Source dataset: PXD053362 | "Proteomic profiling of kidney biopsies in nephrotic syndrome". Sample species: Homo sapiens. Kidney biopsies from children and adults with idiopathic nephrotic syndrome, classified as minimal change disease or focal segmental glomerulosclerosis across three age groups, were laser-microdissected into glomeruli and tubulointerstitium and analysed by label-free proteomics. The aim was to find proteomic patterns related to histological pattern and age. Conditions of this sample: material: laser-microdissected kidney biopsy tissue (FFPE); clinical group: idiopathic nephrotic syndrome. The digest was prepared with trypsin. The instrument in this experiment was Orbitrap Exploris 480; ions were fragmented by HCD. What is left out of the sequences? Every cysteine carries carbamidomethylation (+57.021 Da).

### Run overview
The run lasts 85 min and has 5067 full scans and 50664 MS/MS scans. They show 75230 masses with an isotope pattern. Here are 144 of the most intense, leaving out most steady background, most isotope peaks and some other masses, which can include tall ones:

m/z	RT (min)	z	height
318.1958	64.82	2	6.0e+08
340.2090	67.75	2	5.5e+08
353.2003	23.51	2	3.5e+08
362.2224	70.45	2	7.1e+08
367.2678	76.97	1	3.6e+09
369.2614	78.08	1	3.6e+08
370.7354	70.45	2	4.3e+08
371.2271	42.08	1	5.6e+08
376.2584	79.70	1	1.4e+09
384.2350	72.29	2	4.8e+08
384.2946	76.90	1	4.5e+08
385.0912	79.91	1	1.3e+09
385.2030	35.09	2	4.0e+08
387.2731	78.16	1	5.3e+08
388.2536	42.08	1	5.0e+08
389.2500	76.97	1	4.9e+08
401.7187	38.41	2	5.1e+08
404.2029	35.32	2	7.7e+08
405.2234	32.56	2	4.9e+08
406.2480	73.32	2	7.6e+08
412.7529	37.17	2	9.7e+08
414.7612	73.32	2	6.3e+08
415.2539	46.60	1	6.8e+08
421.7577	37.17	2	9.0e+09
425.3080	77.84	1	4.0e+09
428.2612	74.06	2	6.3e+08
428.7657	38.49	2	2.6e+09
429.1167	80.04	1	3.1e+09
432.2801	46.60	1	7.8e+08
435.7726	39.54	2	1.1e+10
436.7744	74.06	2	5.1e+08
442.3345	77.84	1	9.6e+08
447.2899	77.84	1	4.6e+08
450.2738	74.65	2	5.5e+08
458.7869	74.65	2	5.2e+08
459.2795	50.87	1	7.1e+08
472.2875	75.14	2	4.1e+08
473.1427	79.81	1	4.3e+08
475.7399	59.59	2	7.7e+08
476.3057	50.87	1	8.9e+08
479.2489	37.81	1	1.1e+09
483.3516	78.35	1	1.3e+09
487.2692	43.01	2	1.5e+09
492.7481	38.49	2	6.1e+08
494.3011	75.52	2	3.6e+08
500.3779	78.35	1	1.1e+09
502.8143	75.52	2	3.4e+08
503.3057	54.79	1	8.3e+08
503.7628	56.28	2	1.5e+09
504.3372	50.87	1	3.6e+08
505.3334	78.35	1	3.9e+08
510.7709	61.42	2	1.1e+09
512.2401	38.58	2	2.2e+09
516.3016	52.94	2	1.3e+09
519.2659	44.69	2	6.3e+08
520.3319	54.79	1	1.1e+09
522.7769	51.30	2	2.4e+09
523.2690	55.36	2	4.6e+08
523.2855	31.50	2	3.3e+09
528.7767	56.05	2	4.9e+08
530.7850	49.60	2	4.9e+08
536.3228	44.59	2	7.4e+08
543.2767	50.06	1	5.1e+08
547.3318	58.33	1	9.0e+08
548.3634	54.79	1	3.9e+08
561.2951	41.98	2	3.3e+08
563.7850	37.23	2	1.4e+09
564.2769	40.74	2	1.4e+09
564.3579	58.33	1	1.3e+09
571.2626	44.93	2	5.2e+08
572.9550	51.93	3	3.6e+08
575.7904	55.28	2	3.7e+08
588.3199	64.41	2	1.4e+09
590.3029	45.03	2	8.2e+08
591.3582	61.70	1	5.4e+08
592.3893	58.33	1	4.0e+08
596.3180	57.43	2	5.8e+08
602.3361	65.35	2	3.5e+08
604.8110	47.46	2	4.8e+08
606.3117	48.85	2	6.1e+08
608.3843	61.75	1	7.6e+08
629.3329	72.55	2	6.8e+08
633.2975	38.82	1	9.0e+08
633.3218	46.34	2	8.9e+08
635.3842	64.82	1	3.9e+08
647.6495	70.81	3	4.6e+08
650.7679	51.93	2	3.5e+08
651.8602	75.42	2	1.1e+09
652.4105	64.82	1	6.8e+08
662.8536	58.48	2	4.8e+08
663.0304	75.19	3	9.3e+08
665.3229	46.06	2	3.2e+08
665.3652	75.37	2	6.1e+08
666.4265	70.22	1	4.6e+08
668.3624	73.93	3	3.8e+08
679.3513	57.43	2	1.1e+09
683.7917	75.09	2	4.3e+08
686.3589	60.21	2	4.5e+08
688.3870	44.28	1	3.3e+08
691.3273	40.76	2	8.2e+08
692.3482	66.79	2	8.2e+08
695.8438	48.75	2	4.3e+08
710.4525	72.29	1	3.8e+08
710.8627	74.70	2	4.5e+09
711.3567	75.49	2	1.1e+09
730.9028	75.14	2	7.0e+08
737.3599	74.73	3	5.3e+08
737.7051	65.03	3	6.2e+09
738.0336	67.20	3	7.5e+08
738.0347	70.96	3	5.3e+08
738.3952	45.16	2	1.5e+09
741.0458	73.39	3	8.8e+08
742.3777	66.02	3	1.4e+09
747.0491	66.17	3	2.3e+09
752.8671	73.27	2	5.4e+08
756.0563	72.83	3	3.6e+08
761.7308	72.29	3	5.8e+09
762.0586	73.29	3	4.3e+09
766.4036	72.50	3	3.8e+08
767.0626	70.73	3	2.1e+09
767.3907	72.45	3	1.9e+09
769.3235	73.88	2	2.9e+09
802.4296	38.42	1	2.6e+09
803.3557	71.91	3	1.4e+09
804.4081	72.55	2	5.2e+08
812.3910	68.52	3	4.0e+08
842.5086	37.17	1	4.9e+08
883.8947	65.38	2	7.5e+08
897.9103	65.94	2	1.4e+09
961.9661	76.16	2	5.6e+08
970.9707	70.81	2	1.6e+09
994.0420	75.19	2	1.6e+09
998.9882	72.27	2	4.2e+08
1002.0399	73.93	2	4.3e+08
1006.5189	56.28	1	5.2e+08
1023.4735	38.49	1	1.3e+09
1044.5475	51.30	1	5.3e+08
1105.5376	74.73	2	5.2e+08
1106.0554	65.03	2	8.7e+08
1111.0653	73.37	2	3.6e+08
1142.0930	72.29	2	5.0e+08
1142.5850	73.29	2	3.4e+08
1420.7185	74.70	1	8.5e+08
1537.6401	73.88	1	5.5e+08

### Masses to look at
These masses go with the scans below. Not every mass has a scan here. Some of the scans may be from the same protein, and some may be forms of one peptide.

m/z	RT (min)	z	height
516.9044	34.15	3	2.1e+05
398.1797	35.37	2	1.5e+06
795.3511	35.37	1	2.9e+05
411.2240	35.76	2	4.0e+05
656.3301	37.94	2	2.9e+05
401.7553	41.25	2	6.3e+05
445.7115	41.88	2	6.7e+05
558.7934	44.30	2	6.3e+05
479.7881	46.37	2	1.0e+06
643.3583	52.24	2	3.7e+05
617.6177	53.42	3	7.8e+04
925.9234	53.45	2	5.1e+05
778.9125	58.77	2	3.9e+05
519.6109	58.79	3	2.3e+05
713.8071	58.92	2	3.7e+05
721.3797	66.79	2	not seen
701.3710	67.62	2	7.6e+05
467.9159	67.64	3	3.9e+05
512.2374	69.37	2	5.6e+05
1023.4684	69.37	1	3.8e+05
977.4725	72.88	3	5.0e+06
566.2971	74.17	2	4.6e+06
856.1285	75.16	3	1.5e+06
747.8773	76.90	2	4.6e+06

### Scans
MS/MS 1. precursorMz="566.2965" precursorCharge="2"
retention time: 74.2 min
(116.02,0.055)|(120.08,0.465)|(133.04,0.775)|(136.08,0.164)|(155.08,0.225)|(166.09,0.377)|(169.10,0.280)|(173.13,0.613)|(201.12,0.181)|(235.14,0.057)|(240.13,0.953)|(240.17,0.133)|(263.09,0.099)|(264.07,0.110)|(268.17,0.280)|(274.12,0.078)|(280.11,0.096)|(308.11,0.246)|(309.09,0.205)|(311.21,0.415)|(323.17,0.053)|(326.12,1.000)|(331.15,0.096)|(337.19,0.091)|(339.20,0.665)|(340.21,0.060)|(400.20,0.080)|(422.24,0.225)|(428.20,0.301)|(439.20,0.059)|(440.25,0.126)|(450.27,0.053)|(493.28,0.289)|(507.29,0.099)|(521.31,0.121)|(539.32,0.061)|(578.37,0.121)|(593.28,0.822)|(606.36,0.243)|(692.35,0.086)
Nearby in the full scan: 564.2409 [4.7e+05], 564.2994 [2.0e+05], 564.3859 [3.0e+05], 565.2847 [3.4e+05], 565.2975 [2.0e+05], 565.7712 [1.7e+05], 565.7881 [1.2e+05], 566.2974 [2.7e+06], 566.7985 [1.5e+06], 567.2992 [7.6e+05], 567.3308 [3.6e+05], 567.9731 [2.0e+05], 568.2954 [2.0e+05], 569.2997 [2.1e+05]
ID: TVPAAVPGICF
Match confidence: 99%
Runners-up: -
Protein: Fructose-bisphosphate aldolase B (ALDOB, P05062)
Ions assigned: 120.08 (imm. F) | 133.04 (imm. C(cam)) | 166.09 (y1) | 173.13 (a2) | 201.12 (b2) | 240.13 (internal PAA) | 268.17 (internal VPA) | 308.11 (y2-H2O) | 326.12 (y2) | 331.15 (internal GIC) | 339.20 (internal VPAA) | 422.24 (b5-H2O) | 428.20 (internal PGIC) | 439.20 (y3) | 440.25 (b5) | 493.28 (internal PAAVPG) | 521.31 (b6-H2O) | 539.32 (b6) | 593.28 (y5) | 692.35 (y6)

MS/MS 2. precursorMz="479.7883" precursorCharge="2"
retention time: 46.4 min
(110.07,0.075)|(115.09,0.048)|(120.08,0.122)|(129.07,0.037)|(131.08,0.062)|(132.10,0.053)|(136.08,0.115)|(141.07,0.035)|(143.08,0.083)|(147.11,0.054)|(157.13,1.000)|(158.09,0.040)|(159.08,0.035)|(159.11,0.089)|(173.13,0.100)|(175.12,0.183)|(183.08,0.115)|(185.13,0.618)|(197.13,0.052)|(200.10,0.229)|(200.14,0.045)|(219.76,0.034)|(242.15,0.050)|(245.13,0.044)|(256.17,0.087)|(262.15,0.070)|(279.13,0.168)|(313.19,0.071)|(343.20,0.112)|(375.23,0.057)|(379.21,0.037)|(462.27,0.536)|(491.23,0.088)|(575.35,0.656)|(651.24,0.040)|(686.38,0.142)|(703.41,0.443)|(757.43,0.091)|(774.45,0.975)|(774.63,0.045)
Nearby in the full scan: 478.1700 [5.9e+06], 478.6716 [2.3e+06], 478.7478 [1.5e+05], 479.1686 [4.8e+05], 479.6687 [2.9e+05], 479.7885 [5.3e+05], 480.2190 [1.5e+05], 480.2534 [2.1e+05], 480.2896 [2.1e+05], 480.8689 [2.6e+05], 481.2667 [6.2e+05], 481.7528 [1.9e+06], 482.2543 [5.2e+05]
ID: ALAQLSLSR
Match confidence: 99%
Runners-up: -
Protein: Nicotinate phosphoribosyltransferase (NAPRT, Q6XQN6)
Ions assigned: 157.13 (a2) | 158.09 (y1-NH3) | 175.12 (y1) | 185.13 (b2) | 200.10 (internal AQ) | 242.15 (internal QL) | 245.13 (y2-NH3) | 256.17 (b3) | 262.15 (y2) | 313.19 (internal LAQ) | 343.20 (y6-H2O++) | 375.23 (y3) | 379.21 (y7-NH3++) | 462.27 (y4) | 575.35 (y5) | 686.38 (y6-NH3) | 703.41 (y6) | 757.43 (y7-NH3) | 774.45 (y7)

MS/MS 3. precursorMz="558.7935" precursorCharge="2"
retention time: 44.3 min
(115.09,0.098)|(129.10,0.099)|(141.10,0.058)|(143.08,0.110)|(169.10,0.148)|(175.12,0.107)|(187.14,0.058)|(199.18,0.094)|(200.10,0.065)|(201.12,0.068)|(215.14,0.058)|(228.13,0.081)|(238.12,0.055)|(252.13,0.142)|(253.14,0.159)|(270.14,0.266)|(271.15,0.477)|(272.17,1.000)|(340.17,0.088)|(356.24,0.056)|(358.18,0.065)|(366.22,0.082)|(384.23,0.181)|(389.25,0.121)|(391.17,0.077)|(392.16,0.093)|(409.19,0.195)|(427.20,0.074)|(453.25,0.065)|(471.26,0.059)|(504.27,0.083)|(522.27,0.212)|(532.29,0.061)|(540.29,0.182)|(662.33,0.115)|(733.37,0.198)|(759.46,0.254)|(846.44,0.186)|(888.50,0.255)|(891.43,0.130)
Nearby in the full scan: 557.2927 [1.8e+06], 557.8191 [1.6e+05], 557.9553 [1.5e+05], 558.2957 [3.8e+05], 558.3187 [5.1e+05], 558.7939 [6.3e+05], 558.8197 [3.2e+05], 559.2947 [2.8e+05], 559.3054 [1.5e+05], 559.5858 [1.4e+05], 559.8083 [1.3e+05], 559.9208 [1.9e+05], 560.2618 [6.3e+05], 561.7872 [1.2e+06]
ID: AAQLAQFDPR
Match confidence: 99%
Runners-up: -
Protein: Glycerol-3-phosphate dehydrogenase [NAD(+)], cytoplasmic (GPD1, P21695)
Ions assigned: 115.09 (a2) | 143.08 (b2) | 175.12 (y1) | 200.10 (internal AQ) | 271.15 (b3) | 272.17 (y2) | 358.18 (y6-H2O++) | 384.23 (b4) | 662.33 (y5) | 733.37 (y6) | 846.44 (y7)

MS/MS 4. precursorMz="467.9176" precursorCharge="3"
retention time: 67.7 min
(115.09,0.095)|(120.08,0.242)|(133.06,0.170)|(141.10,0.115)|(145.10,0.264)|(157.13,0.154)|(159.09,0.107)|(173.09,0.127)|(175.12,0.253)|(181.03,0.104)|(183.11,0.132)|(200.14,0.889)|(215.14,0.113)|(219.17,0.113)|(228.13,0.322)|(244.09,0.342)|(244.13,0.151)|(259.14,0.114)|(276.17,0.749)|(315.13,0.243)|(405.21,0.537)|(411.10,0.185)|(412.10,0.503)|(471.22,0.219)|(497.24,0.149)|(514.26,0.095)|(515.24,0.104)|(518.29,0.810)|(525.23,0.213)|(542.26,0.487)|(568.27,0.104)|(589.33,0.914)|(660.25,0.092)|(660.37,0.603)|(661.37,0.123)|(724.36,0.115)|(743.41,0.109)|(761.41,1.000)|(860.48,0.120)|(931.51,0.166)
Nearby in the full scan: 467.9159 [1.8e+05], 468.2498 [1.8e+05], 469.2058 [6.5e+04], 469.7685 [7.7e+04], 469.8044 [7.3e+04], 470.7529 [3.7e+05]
ID: NIDQAVTAALETR
Match confidence: 99%
Runners-up: -
Protein: Glutathione hydrolase 1 proenzyme (GGT1, P19440) (or a close relative)
Ions assigned: 145.10 (internal TA-CO) | 173.09 (internal TA) | 175.12 (y1) | 200.14 (a2) | 228.13 (b2) | 244.09 (internal DQ) | 244.13 (internal TAA) | 259.14 (y2-NH3) | 276.17 (y2) | 315.13 (internal DQA) | 405.21 (y3) | 471.22 (b4) | 514.26 (a5) | 518.29 (y4) | 525.23 (b5-NH3) | 542.26 (b5) | 589.33 (y5) | 660.37 (y6) | 724.36 (b7-H2O) | 743.41 (y7-H2O) | 761.41 (y7) | 860.48 (y8) | 931.51 (y9)

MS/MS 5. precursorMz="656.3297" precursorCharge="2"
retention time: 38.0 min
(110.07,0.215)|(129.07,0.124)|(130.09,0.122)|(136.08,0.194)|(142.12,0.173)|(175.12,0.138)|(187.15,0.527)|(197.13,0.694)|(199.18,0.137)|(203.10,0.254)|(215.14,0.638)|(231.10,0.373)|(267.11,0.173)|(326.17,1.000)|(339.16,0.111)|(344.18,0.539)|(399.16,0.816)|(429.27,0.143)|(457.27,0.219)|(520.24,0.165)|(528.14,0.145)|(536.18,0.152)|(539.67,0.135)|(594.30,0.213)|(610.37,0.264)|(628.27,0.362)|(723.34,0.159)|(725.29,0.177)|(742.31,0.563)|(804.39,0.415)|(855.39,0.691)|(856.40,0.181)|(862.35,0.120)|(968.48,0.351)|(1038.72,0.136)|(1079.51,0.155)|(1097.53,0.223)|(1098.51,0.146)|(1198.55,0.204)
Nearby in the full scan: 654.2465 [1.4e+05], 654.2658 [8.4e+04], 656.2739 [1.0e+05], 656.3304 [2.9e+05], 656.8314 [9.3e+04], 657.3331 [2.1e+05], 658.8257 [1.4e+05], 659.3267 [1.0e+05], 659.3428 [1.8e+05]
ID: LTEIINTQHEN
Match confidence: 99%
Runners-up: -
Protein: Glycerol-3-phosphate dehydrogenase [NAD(+)], cytoplasmic (GPD1, P21695)
Ions assigned: 110.07 (imm. H) | 187.15 (a2) | 197.13 (b2-H2O) | 203.10 (internal TE-CO) | 215.14 (b2) | 231.10 (internal TE) | 267.11 (internal HE) | 326.17 (b3-H2O) | 344.18 (b3) | 399.16 (y3) | 429.27 (a4) | 457.27 (b4) | 628.27 (y5) | 725.29 (y6-NH3) | 742.31 (y6) | 855.39 (y7) | 968.48 (y8) | 1079.51 (y9-H2O) | 1097.53 (y9) | 1198.55 (y10)

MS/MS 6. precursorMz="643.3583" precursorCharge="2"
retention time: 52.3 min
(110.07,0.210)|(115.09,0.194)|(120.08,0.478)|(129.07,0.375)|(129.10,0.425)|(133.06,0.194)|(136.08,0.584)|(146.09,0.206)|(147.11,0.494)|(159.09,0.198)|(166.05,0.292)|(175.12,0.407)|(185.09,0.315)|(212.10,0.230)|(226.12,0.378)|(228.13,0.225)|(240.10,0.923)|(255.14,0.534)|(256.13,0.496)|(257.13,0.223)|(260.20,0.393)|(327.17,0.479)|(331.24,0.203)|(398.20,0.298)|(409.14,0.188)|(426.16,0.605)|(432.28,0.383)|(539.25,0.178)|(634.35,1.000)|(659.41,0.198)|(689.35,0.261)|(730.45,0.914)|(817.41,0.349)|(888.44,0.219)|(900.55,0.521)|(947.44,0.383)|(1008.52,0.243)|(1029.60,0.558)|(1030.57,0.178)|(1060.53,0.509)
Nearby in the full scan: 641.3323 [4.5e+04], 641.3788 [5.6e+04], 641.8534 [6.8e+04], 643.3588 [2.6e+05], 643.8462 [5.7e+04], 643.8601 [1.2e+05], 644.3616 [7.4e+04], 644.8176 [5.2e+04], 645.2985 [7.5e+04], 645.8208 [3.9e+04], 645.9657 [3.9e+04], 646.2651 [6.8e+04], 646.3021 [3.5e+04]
ID: QQEGIANITALK
Match confidence: 99%
Runners-up: -
Protein: Spectrin alpha chain, non-erythrocytic 1 (SPTAN1, Q13813)
Ions assigned: 129.10 (y1-H2O) | 147.11 (y1) | 228.13 (internal NI) | 240.10 (b2-NH3) | 257.13 (b2) | 260.20 (y2) | 331.24 (y3) | 426.16 (b4-NH3) | 432.28 (y4) | 539.25 (b5-NH3) | 634.35 (precursor-H2O++) | 659.41 (y6) | 730.45 (y7) | 900.55 (y9) | 1008.52 (b10-H2O) | 1029.60 (y10)

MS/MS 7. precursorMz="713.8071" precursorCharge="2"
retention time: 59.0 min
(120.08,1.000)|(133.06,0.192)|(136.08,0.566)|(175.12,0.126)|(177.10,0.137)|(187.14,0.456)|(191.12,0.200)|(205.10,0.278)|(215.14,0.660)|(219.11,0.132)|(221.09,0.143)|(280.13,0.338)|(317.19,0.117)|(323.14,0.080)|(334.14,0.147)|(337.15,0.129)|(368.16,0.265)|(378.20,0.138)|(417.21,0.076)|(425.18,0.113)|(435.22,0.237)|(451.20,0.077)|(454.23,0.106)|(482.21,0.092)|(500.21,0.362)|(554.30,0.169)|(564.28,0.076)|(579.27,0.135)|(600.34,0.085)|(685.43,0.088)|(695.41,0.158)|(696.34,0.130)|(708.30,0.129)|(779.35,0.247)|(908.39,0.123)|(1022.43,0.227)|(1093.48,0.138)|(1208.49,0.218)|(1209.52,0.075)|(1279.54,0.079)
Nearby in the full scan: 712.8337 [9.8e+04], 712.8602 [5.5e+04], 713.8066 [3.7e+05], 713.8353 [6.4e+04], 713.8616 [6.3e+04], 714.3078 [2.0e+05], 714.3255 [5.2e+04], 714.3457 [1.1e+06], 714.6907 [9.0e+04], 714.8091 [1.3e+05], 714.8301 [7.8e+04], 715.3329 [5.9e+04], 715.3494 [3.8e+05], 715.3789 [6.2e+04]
ID: FADANEAESWMR
Match confidence: 99%
Runners-up: -
Protein: Spectrin alpha chain, non-erythrocytic 1 (SPTAN1, Q13813)
Ions assigned: 120.08 (imm. F) | 175.12 (y1) | 191.12 (a2) | 219.11 (b2) | 334.14 (b3) | 579.27 (y4) | 708.30 (y5) | 779.35 (y6) | 908.39 (y7) | 1022.43 (y8) | 1093.48 (y9) | 1208.49 (y10) | 1279.54 (y11)

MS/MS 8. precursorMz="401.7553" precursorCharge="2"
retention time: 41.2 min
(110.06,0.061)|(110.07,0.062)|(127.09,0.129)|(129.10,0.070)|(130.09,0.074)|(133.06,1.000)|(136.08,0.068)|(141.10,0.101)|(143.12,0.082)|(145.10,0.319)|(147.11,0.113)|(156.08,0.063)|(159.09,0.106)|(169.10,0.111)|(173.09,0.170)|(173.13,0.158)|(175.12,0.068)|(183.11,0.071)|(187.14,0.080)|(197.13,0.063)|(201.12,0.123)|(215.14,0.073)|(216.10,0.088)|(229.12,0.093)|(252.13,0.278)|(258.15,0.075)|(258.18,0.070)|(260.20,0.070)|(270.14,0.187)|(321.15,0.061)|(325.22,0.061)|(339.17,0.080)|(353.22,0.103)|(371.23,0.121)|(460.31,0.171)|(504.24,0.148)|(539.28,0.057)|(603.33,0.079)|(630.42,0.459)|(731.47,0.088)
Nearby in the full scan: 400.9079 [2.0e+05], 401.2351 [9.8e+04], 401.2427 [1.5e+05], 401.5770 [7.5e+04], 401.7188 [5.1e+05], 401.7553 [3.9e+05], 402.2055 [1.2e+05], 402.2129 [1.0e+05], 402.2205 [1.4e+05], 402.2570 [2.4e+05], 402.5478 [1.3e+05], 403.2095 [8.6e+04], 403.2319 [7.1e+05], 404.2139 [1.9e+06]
ID: ATGISLIK
Match confidence: 98%
Runners-up: -
Protein: Glycerol-3-phosphate dehydrogenase [NAD(+)], cytoplasmic (GPD1, P21695)
Ions assigned: 129.10 (y1-H2O) | 130.09 (y1-NH3) | 145.10 (a2) | 147.11 (y1) | 173.09 (b2) | 260.20 (y2) | 371.23 (internal GISL) | 460.31 (y4) | 630.42 (y6) | 731.47 (y7)

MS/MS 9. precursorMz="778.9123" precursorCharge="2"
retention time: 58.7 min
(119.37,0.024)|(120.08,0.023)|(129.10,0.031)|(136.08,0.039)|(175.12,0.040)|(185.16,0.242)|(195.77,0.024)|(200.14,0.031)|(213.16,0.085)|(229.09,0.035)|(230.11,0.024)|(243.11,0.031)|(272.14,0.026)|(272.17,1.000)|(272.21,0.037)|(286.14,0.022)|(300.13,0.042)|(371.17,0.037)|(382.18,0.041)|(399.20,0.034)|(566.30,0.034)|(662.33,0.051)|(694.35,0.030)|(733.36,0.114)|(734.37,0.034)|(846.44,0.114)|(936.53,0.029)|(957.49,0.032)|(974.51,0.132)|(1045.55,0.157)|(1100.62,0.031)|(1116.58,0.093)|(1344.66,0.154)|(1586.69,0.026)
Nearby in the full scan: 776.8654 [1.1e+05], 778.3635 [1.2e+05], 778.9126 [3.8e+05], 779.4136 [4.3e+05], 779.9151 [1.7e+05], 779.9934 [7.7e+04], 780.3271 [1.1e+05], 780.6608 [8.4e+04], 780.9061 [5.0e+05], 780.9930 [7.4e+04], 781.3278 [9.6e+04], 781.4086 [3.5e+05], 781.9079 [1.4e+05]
Compared with scan 3, the neutral mass is about 440.24 Da heavier. Recurring here: that scan's y1, y2, y5, y6 and y7.
ID: IVGGNAAQLAQFDPR
Match confidence: 99%
Runners-up: -
Protein: Glycerol-3-phosphate dehydrogenase [NAD(+)], cytoplasmic (GPD1, P21695)
Ions assigned: 120.08 (imm. F) | 175.12 (y1) | 185.16 (a2) | 213.16 (b2) | 229.09 (internal GGN) | 243.11 (internal GNA) | 272.17 (y2) | 300.13 (internal GGNA) | 566.30 (b7-NH3) | 662.33 (y5) | 694.35 (b8-NH3) | 733.36 (y6) | 846.44 (y7) | 957.49 (y8-NH3) | 974.51 (y8) | 1045.55 (y9) | 1116.58 (y10) | 1344.66 (y13)

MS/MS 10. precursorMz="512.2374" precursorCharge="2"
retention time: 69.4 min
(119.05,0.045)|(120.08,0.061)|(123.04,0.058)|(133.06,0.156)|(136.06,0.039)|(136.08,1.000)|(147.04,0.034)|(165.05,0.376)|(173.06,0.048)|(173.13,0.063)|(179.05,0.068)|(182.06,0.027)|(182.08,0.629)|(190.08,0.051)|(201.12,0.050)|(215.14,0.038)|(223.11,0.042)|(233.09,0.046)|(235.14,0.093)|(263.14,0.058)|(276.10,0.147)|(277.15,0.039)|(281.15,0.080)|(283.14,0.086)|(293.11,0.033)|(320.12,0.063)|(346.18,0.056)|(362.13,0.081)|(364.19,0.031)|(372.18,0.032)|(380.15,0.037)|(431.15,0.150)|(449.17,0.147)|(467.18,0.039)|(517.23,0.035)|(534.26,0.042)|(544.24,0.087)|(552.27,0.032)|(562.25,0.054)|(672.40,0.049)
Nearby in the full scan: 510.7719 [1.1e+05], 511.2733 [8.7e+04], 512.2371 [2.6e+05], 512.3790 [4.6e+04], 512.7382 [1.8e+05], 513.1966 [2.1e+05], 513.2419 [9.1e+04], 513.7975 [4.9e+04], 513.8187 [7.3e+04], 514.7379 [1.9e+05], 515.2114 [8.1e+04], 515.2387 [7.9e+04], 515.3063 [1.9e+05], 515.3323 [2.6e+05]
ID: ESYSIYVY
Match confidence: 98%
Runners-up: -
Protein: Histone H2B type 1-J (H2BC11, P06899) (or a close relative)
Ions assigned: 136.08 (imm. Y) | 173.13 (internal SI-CO) | 182.08 (y1) | 201.12 (internal SI) | 263.14 (y2-H2O) | 277.15 (internal IY) | 281.15 (y2) | 346.18 (internal YSI-H2O) | 362.13 (b3-H2O) | 364.19 (internal YSI) | 380.15 (b3) | 449.17 (b4-H2O) | 467.18 (b4) | 562.25 (b5-H2O)

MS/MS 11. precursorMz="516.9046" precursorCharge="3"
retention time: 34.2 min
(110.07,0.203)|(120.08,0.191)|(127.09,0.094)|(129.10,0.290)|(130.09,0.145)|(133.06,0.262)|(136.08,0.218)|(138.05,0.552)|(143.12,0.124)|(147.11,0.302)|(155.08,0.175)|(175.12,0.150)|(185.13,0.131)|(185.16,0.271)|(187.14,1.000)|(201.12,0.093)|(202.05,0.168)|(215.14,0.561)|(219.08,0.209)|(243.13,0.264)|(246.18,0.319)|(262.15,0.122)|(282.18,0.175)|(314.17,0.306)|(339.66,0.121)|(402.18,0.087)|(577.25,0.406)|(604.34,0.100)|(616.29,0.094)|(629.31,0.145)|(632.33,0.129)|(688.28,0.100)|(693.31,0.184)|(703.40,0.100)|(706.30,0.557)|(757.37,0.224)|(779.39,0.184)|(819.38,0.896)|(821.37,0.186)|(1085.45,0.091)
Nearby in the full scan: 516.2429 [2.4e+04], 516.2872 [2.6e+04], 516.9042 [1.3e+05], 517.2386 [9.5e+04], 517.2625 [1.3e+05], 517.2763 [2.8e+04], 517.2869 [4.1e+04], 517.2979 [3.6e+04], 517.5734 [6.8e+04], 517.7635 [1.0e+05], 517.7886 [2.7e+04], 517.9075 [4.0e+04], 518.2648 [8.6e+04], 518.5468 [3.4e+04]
ID: AM[Oxidation]VEEGHFAAEDVK
Match confidence: 90%
Runners-up: -
Protein: Spectrin alpha chain, non-erythrocytic 1 (SPTAN1, Q13813)
Ions assigned: 110.07 (imm. H) | 120.08 (imm. F) | 129.10 (y1-H2O) | 130.09 (y1-NH3) | 147.11 (y1) | 155.08 (b2-CH4SO) | 219.08 (b2) | 246.18 (y2) | 616.29 (y11++) | 632.33 (y6) | 779.39 (y7)

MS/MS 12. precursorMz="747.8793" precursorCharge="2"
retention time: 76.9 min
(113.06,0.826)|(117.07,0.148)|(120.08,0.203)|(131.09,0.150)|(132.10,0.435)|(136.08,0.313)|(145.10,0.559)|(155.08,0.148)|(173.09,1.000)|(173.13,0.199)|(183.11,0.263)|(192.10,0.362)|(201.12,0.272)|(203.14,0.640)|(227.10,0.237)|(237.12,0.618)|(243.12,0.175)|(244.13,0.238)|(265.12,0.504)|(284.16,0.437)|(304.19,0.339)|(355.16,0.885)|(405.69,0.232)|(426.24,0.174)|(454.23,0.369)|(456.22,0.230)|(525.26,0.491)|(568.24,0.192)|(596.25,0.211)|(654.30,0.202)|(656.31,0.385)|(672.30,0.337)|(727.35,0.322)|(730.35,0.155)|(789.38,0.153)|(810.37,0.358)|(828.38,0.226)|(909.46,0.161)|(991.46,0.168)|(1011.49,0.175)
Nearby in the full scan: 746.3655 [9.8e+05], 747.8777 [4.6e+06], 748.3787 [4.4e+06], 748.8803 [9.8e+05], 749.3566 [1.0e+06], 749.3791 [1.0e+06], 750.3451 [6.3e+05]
ID: YTPEQVAMATVTAL
Match confidence: 90%
Runners-up: -
Protein: Fructose-bisphosphate aldolase B (ALDOB, P05062)
Ions assigned: 132.10 (y1) | 136.08 (imm. Y) | 203.14 (y2) | 237.12 (a2) | 265.12 (b2) | 304.19 (y3) | 454.23 (internal PEQV) | 656.31 (internal PEQVAM) | 789.38 (b7) | 991.46 (b9)

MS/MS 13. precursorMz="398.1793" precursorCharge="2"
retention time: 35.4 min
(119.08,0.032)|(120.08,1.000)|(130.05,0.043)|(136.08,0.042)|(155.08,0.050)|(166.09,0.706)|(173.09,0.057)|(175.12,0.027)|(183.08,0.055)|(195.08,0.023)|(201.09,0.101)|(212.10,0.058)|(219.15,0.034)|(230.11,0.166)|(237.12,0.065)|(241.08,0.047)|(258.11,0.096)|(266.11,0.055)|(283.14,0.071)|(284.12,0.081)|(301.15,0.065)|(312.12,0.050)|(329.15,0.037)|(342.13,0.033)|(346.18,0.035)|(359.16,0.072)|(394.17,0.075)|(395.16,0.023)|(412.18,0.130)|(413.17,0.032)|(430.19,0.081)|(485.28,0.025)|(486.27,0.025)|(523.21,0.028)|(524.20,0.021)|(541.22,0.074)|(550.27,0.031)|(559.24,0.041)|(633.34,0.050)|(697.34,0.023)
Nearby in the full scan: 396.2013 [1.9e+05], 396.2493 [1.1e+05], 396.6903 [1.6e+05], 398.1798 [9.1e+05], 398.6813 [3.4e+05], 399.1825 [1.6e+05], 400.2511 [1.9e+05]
ID: EATQEAF
Match confidence: 95%
Runners-up: -
Protein: Fructose-bisphosphate aldolase B (ALDOB, P05062)
Ions assigned: 120.08 (imm. F) | 166.09 (y1) | 173.09 (a2) | 183.08 (b2-H2O) | 201.09 (b2) | 212.10 (internal TQ-H2O) | 230.11 (internal TQ) | 237.12 (y2) | 258.11 (internal QE) | 283.14 (internal ATQ-H2O) | 284.12 (b3-H2O) | 301.15 (internal ATQ) | 359.16 (internal TQE) | 412.18 (b4-H2O) | 413.17 (b4-NH3) | 430.19 (b4) | 541.22 (b5-H2O) | 559.24 (b5)

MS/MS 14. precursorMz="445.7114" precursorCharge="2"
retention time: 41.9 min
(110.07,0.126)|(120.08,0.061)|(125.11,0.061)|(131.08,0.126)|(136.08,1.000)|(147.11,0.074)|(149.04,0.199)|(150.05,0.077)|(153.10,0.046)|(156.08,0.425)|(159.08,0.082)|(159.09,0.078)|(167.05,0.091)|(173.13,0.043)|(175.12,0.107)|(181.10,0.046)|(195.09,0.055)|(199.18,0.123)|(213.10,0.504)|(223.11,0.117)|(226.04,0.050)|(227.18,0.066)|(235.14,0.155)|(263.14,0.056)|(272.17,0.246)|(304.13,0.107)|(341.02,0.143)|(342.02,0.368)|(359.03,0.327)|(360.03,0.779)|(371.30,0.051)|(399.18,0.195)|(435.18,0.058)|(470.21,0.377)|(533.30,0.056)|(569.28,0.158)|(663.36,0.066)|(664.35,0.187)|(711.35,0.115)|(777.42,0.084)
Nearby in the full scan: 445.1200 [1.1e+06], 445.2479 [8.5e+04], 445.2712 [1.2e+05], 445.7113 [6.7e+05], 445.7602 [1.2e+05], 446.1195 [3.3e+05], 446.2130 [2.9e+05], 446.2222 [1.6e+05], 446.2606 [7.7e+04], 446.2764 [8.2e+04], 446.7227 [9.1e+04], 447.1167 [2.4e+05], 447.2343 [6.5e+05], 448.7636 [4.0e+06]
ID: ASYVAWGH
Match confidence: 99%
Runners-up: -
Protein: Omega-amidase NIT2 (NIT2, Q9NQR4)
Ions assigned: 110.07 (imm. H) | 131.08 (a2) | 136.08 (imm. Y) | 156.08 (y1) | 159.08 (b2) | 159.09 (imm. W) | 195.09 (y2-H2O) | 213.10 (y2) | 304.13 (b3-H2O) | 399.18 (y3) | 470.21 (y4) | 569.28 (y5)

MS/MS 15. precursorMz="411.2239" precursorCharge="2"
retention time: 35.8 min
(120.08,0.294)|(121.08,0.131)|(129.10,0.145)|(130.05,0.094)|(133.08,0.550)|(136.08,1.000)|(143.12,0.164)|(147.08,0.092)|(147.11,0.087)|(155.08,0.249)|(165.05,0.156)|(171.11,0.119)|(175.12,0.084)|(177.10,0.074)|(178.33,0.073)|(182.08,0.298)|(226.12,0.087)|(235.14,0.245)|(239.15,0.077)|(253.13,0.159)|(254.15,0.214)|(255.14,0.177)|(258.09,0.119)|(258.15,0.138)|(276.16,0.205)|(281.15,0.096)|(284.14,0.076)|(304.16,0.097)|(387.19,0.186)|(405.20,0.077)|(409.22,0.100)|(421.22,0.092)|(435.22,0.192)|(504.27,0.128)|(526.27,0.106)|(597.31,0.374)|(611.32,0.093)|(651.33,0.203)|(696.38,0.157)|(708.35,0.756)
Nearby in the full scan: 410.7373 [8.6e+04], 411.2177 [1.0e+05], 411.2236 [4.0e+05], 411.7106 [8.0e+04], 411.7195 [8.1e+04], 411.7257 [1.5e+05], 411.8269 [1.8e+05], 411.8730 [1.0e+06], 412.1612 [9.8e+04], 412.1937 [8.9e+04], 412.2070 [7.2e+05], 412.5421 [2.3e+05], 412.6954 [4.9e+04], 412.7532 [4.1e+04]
ID: IGFVEEK
Match confidence: 99%
Runners-up: -
Protein: PDZ and LIM domain protein 5 (PDLIM5, Q96HC4)
Ions assigned: 120.08 (imm. F) | 129.10 (y1-H2O) | 143.12 (a2) | 147.11 (y1) | 171.11 (b2) | 258.15 (y2-H2O) | 276.16 (y2) | 304.16 (internal GFV) | 387.19 (y3-H2O) | 405.20 (y3) | 504.27 (y4) | 651.33 (y5) | 708.35 (y6)

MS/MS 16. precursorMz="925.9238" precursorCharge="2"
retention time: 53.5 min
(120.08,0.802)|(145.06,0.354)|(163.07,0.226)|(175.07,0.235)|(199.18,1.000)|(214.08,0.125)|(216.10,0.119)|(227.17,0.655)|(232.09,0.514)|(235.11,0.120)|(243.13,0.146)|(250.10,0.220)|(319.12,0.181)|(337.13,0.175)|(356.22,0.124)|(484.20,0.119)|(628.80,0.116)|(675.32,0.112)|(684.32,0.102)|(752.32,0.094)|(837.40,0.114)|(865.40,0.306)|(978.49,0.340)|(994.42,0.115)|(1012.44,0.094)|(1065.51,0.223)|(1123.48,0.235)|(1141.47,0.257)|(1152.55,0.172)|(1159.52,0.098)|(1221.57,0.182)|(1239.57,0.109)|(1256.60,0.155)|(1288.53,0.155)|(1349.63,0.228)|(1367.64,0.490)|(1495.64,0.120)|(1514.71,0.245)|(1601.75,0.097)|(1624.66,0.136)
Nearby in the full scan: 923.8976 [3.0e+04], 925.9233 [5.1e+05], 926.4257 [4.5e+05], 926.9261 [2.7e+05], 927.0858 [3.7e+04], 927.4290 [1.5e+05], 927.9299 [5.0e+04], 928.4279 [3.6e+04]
ID: LLEGEDAHLSSSQFSSGS
Match confidence: 99%
Runners-up: -
Protein: Keratin, type I cytoskeletal 14 (KRT14, P02533) (or a close relative), a common contaminant
Ions assigned: 120.08 (imm. F) | 145.06 (y2-H2O) | 163.07 (y2) | 175.07 (internal SS) | 199.18 (a2) | 216.10 (internal SQ) | 227.17 (b2) | 232.09 (y3-H2O) | 235.11 (internal FS) | 243.13 (internal LE) | 250.10 (y3) | 319.12 (y4-H2O) | 337.13 (y4) | 356.22 (b3) | 484.20 (y5) | 675.32 (b13-H2O++) | 684.32 (b13++) | 865.40 (b8) | 978.49 (b9) | 1065.51 (b10) | 1152.55 (b11) | 1221.57 (b12-H2O) | 1239.57 (b12) | 1349.63 (b13-H2O) | 1367.64 (b13) | 1514.71 (b14) | 1601.75 (b15) | 1624.66 (y16)

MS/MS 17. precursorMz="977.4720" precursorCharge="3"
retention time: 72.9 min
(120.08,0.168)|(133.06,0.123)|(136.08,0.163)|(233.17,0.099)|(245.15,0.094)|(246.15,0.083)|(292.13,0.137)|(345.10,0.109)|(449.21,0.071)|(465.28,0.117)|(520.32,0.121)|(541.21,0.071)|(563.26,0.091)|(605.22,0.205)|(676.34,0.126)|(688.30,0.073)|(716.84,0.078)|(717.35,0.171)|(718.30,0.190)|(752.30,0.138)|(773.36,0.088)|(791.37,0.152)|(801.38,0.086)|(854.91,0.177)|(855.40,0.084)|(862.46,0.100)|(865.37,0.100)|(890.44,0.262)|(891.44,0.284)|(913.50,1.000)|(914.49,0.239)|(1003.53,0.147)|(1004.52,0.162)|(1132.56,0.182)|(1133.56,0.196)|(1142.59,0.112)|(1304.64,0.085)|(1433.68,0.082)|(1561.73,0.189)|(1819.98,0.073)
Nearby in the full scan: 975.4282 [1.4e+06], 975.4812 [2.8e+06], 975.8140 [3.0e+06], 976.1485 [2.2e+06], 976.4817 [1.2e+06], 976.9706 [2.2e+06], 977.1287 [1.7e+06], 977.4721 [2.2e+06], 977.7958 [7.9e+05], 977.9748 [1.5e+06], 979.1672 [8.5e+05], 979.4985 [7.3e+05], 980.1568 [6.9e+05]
ID: not identified

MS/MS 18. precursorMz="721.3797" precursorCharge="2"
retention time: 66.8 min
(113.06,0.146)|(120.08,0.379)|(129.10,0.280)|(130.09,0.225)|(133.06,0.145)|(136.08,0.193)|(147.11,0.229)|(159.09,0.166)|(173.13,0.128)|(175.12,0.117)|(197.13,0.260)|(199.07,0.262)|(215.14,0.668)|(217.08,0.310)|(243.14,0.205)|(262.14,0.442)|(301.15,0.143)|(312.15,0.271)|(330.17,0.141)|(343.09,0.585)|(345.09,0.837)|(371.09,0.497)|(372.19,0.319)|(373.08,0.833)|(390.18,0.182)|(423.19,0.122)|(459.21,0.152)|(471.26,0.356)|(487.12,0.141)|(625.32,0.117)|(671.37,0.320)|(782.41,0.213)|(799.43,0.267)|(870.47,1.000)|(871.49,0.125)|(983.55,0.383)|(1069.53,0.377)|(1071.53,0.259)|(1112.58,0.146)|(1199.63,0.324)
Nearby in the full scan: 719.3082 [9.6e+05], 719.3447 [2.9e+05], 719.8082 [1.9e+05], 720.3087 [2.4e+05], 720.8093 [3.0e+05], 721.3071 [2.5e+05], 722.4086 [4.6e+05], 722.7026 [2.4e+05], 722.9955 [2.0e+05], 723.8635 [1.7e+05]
ID: ELSEIAQSIVAN[Ammonia-loss]GK
Match confidence: 75%
Runners-up: -
Protein: Fructose-bisphosphate aldolase B (ALDOB, P05062), if the peptide is right
Ions assigned: 129.10 (y1-H2O) | 130.09 (y1-NH3) | 147.11 (y1) | 199.07 (internal SE-H2O) | 215.14 (a2) | 217.08 (internal SE) | 243.14 (b2) | 301.15 (y3) | 312.15 (b3-H2O) | 330.17 (b3) | 372.19 (y4) | 459.21 (b4) | 471.26 (y5) | 625.32 (b6-H2O) | 671.37 (y7) | 782.41 (y8-NH3) | 799.43 (y8) | 870.47 (y9) | 983.55 (y10) | 1199.63 (y12)

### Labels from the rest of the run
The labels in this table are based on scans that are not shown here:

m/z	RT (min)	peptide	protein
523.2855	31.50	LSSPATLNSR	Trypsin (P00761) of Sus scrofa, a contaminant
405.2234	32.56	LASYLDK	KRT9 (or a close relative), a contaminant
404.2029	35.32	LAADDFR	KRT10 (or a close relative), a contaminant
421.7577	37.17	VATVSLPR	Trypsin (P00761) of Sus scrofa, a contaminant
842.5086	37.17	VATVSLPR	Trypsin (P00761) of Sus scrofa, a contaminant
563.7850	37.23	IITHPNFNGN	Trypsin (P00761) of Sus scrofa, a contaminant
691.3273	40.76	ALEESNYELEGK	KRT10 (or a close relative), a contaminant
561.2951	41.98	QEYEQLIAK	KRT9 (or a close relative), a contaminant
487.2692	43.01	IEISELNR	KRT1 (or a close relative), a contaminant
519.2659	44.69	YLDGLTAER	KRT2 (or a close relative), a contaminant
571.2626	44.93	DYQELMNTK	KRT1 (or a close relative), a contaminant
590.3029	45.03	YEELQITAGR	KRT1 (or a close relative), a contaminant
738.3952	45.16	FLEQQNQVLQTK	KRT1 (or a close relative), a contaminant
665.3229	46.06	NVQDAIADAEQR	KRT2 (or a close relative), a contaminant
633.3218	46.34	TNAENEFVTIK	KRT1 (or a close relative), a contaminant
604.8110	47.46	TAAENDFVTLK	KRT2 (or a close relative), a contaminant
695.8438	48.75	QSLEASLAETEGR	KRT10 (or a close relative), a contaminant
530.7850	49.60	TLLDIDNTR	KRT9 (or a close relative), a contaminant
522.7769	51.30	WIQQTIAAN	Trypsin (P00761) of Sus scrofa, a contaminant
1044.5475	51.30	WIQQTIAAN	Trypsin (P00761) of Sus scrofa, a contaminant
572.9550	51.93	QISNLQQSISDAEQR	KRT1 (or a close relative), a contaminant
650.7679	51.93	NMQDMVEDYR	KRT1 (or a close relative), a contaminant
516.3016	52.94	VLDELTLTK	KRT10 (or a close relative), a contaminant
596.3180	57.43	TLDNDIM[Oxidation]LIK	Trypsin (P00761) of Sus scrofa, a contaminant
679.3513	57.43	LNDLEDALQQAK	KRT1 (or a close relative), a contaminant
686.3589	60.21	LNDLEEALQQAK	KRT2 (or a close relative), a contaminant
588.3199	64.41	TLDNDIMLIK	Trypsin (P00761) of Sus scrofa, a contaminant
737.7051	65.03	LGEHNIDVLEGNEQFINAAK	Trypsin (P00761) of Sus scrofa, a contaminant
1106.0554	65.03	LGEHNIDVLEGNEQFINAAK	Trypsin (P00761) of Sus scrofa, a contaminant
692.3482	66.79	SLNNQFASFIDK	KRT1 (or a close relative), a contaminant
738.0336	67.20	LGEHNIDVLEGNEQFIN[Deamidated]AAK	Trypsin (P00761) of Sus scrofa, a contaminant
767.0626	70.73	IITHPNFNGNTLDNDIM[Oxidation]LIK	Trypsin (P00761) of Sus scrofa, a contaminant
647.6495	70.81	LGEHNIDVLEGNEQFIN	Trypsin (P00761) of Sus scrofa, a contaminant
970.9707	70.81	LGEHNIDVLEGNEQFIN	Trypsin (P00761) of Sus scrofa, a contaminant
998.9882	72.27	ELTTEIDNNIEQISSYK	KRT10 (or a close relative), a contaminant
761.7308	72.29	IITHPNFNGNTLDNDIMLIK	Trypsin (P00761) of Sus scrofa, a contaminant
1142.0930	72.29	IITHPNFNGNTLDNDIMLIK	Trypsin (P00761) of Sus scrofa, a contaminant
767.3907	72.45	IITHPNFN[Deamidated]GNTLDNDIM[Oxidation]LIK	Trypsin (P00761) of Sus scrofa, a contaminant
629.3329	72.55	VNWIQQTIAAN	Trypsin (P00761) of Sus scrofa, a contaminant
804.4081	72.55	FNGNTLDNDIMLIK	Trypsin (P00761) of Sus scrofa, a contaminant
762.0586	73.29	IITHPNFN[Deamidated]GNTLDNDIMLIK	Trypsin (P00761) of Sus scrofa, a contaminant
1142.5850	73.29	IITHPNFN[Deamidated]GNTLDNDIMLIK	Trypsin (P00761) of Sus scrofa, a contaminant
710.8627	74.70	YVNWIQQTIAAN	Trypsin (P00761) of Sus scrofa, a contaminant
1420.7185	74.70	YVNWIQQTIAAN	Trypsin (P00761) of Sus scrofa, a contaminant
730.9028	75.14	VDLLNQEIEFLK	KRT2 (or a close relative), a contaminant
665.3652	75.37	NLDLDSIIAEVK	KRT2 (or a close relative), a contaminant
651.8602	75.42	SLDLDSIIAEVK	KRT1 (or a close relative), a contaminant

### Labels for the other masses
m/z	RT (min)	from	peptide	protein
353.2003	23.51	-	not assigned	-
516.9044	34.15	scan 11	AM[Oxidation]VEEGHFAAEDVK	SPTAN1
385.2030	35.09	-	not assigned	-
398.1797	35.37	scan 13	EATQEAF	ALDOB
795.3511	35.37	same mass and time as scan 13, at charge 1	EATQEAF	ALDOB
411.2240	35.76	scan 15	IGFVEEK	PDLIM5
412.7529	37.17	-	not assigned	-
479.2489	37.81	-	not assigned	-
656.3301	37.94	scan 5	LTEIINTQHEN	GPD1
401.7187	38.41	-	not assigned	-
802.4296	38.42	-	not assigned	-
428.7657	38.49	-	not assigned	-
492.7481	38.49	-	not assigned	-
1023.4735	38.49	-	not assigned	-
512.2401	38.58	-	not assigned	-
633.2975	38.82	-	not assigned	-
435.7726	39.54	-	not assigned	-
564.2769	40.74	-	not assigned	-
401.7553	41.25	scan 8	ATGISLIK	GPD1
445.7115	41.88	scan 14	ASYVAWGH	NIT2
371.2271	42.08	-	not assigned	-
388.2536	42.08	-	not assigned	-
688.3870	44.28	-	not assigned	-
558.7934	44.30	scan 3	AAQLAQFDPR	GPD1
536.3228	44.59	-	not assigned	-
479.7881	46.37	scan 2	ALAQLSLSR	NAPRT
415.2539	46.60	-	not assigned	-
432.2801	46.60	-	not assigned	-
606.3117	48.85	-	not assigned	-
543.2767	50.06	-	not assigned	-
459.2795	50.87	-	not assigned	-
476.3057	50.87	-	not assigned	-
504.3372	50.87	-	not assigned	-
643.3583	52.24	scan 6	QQEGIANITALK	SPTAN1
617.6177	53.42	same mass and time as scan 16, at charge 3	LLEGEDAHLSSSQFSSGS	KRT14 (or a close relative), a contaminant
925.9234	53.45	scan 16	LLEGEDAHLSSSQFSSGS	KRT14 (or a close relative), a contaminant
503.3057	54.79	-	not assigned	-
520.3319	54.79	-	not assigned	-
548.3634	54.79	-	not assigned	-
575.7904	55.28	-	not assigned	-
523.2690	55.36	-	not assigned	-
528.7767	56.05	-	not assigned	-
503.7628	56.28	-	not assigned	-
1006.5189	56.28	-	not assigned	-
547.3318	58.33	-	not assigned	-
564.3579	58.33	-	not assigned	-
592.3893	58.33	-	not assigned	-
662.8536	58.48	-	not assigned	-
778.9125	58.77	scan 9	IVGGNAAQLAQFDPR	GPD1
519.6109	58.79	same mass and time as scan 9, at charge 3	IVGGNAAQLAQFDPR	GPD1
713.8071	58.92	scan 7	FADANEAESWMR	SPTAN1
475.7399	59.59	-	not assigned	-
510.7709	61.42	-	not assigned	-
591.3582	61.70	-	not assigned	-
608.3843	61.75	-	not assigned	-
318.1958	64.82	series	likely an ethoxylated polymer, in a series with steps of C2H4O	-
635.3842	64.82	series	likely an ethoxylated polymer, in a series with steps of C2H4O	-
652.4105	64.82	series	likely an ethoxylated polymer, in a series with steps of C2H4O	-
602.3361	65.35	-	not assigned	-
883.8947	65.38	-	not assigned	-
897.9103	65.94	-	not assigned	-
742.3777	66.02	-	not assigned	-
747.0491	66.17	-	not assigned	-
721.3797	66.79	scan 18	ELSEIAQSIVAN[Ammonia-loss]GK (uncertain)	ALDOB, if the peptide is right
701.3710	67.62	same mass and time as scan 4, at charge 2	NIDQAVTAALETR	GGT1 (or a close relative)
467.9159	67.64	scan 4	NIDQAVTAALETR	GGT1 (or a close relative)
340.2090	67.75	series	likely an ethoxylated polymer, in a series with steps of C2H4O	-
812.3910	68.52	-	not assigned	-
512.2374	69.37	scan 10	ESYSIYVY	H2BC11 (or a close relative)
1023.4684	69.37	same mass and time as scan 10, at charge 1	ESYSIYVY	H2BC11 (or a close relative)
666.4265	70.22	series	likely an ethoxylated polymer, in a series with steps of C2H4O	-
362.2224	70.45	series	likely an ethoxylated polymer, in a series with steps of C2H4O	-
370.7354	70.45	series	likely an ethoxylated polymer, in a series with steps of C2H4O	-
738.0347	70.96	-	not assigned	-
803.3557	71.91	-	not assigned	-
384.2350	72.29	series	likely an ethoxylated polymer, in a series with steps of C2H4O	-
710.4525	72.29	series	likely an ethoxylated polymer, in a series with steps of C2H4O	-
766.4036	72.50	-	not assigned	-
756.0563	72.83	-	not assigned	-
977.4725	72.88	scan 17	not assigned	-
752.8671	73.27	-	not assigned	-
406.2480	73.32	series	likely an ethoxylated polymer, in a series with steps of C2H4O	-
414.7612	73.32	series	likely an ethoxylated polymer, in a series with steps of C2H4O	-
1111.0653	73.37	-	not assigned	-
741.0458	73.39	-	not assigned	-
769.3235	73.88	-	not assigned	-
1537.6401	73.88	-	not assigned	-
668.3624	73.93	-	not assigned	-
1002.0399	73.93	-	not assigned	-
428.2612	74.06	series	likely an ethoxylated polymer, in a series with steps of C2H4O	-
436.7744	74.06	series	likely an ethoxylated polymer, in a series with steps of C2H4O	-
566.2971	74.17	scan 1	TVPAAVPGICF	ALDOB
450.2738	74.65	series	likely an ethoxylated polymer, in a series with steps of C2H4O	-
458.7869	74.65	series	likely an ethoxylated polymer, in a series with steps of C2H4O	-
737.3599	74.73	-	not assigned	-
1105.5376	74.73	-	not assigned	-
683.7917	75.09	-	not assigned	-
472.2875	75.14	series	likely an ethoxylated polymer, in a series with steps of C2H4O	-
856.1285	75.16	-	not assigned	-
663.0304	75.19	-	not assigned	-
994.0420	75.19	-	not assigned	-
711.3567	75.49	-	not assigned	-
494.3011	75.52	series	likely an ethoxylated polymer, in a series with steps of C2H4O	-
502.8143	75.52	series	likely an ethoxylated polymer, in a series with steps of C2H4O	-
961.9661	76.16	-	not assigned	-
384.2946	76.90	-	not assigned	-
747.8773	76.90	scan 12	YTPEQVAMATVTAL	ALDOB
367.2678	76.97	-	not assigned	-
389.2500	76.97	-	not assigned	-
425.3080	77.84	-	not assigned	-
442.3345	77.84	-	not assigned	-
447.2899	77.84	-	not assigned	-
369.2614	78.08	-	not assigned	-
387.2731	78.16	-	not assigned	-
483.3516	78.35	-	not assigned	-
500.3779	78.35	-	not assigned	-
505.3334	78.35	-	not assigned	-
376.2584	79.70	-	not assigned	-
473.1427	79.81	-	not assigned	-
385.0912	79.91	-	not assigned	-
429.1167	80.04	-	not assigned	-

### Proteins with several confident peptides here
- Scans 1, 12 and 13: 3 peptides of Fructose-bisphosphate aldolase B (ALDOB, P05062). These scans cover residues 244-257, 260-270 and 322-328 of its 364 residues. Scan 18 may belong here too.
- Scans 3, 5, 8 and 9: 4 peptides of Glycerol-3-phosphate dehydrogenase [NAD(+)], cytoplasmic (GPD1, P21695). These scans cover residues 21-35, 50-60 and 113-120 of its 349 residues.
- Scans 6, 7 and 11: 3 peptides of Spectrin alpha chain, non-erythrocytic 1 (SPTAN1, Q13813). These scans cover residues 849-862, 896-907 and 2029-2040 of its 2472 residues.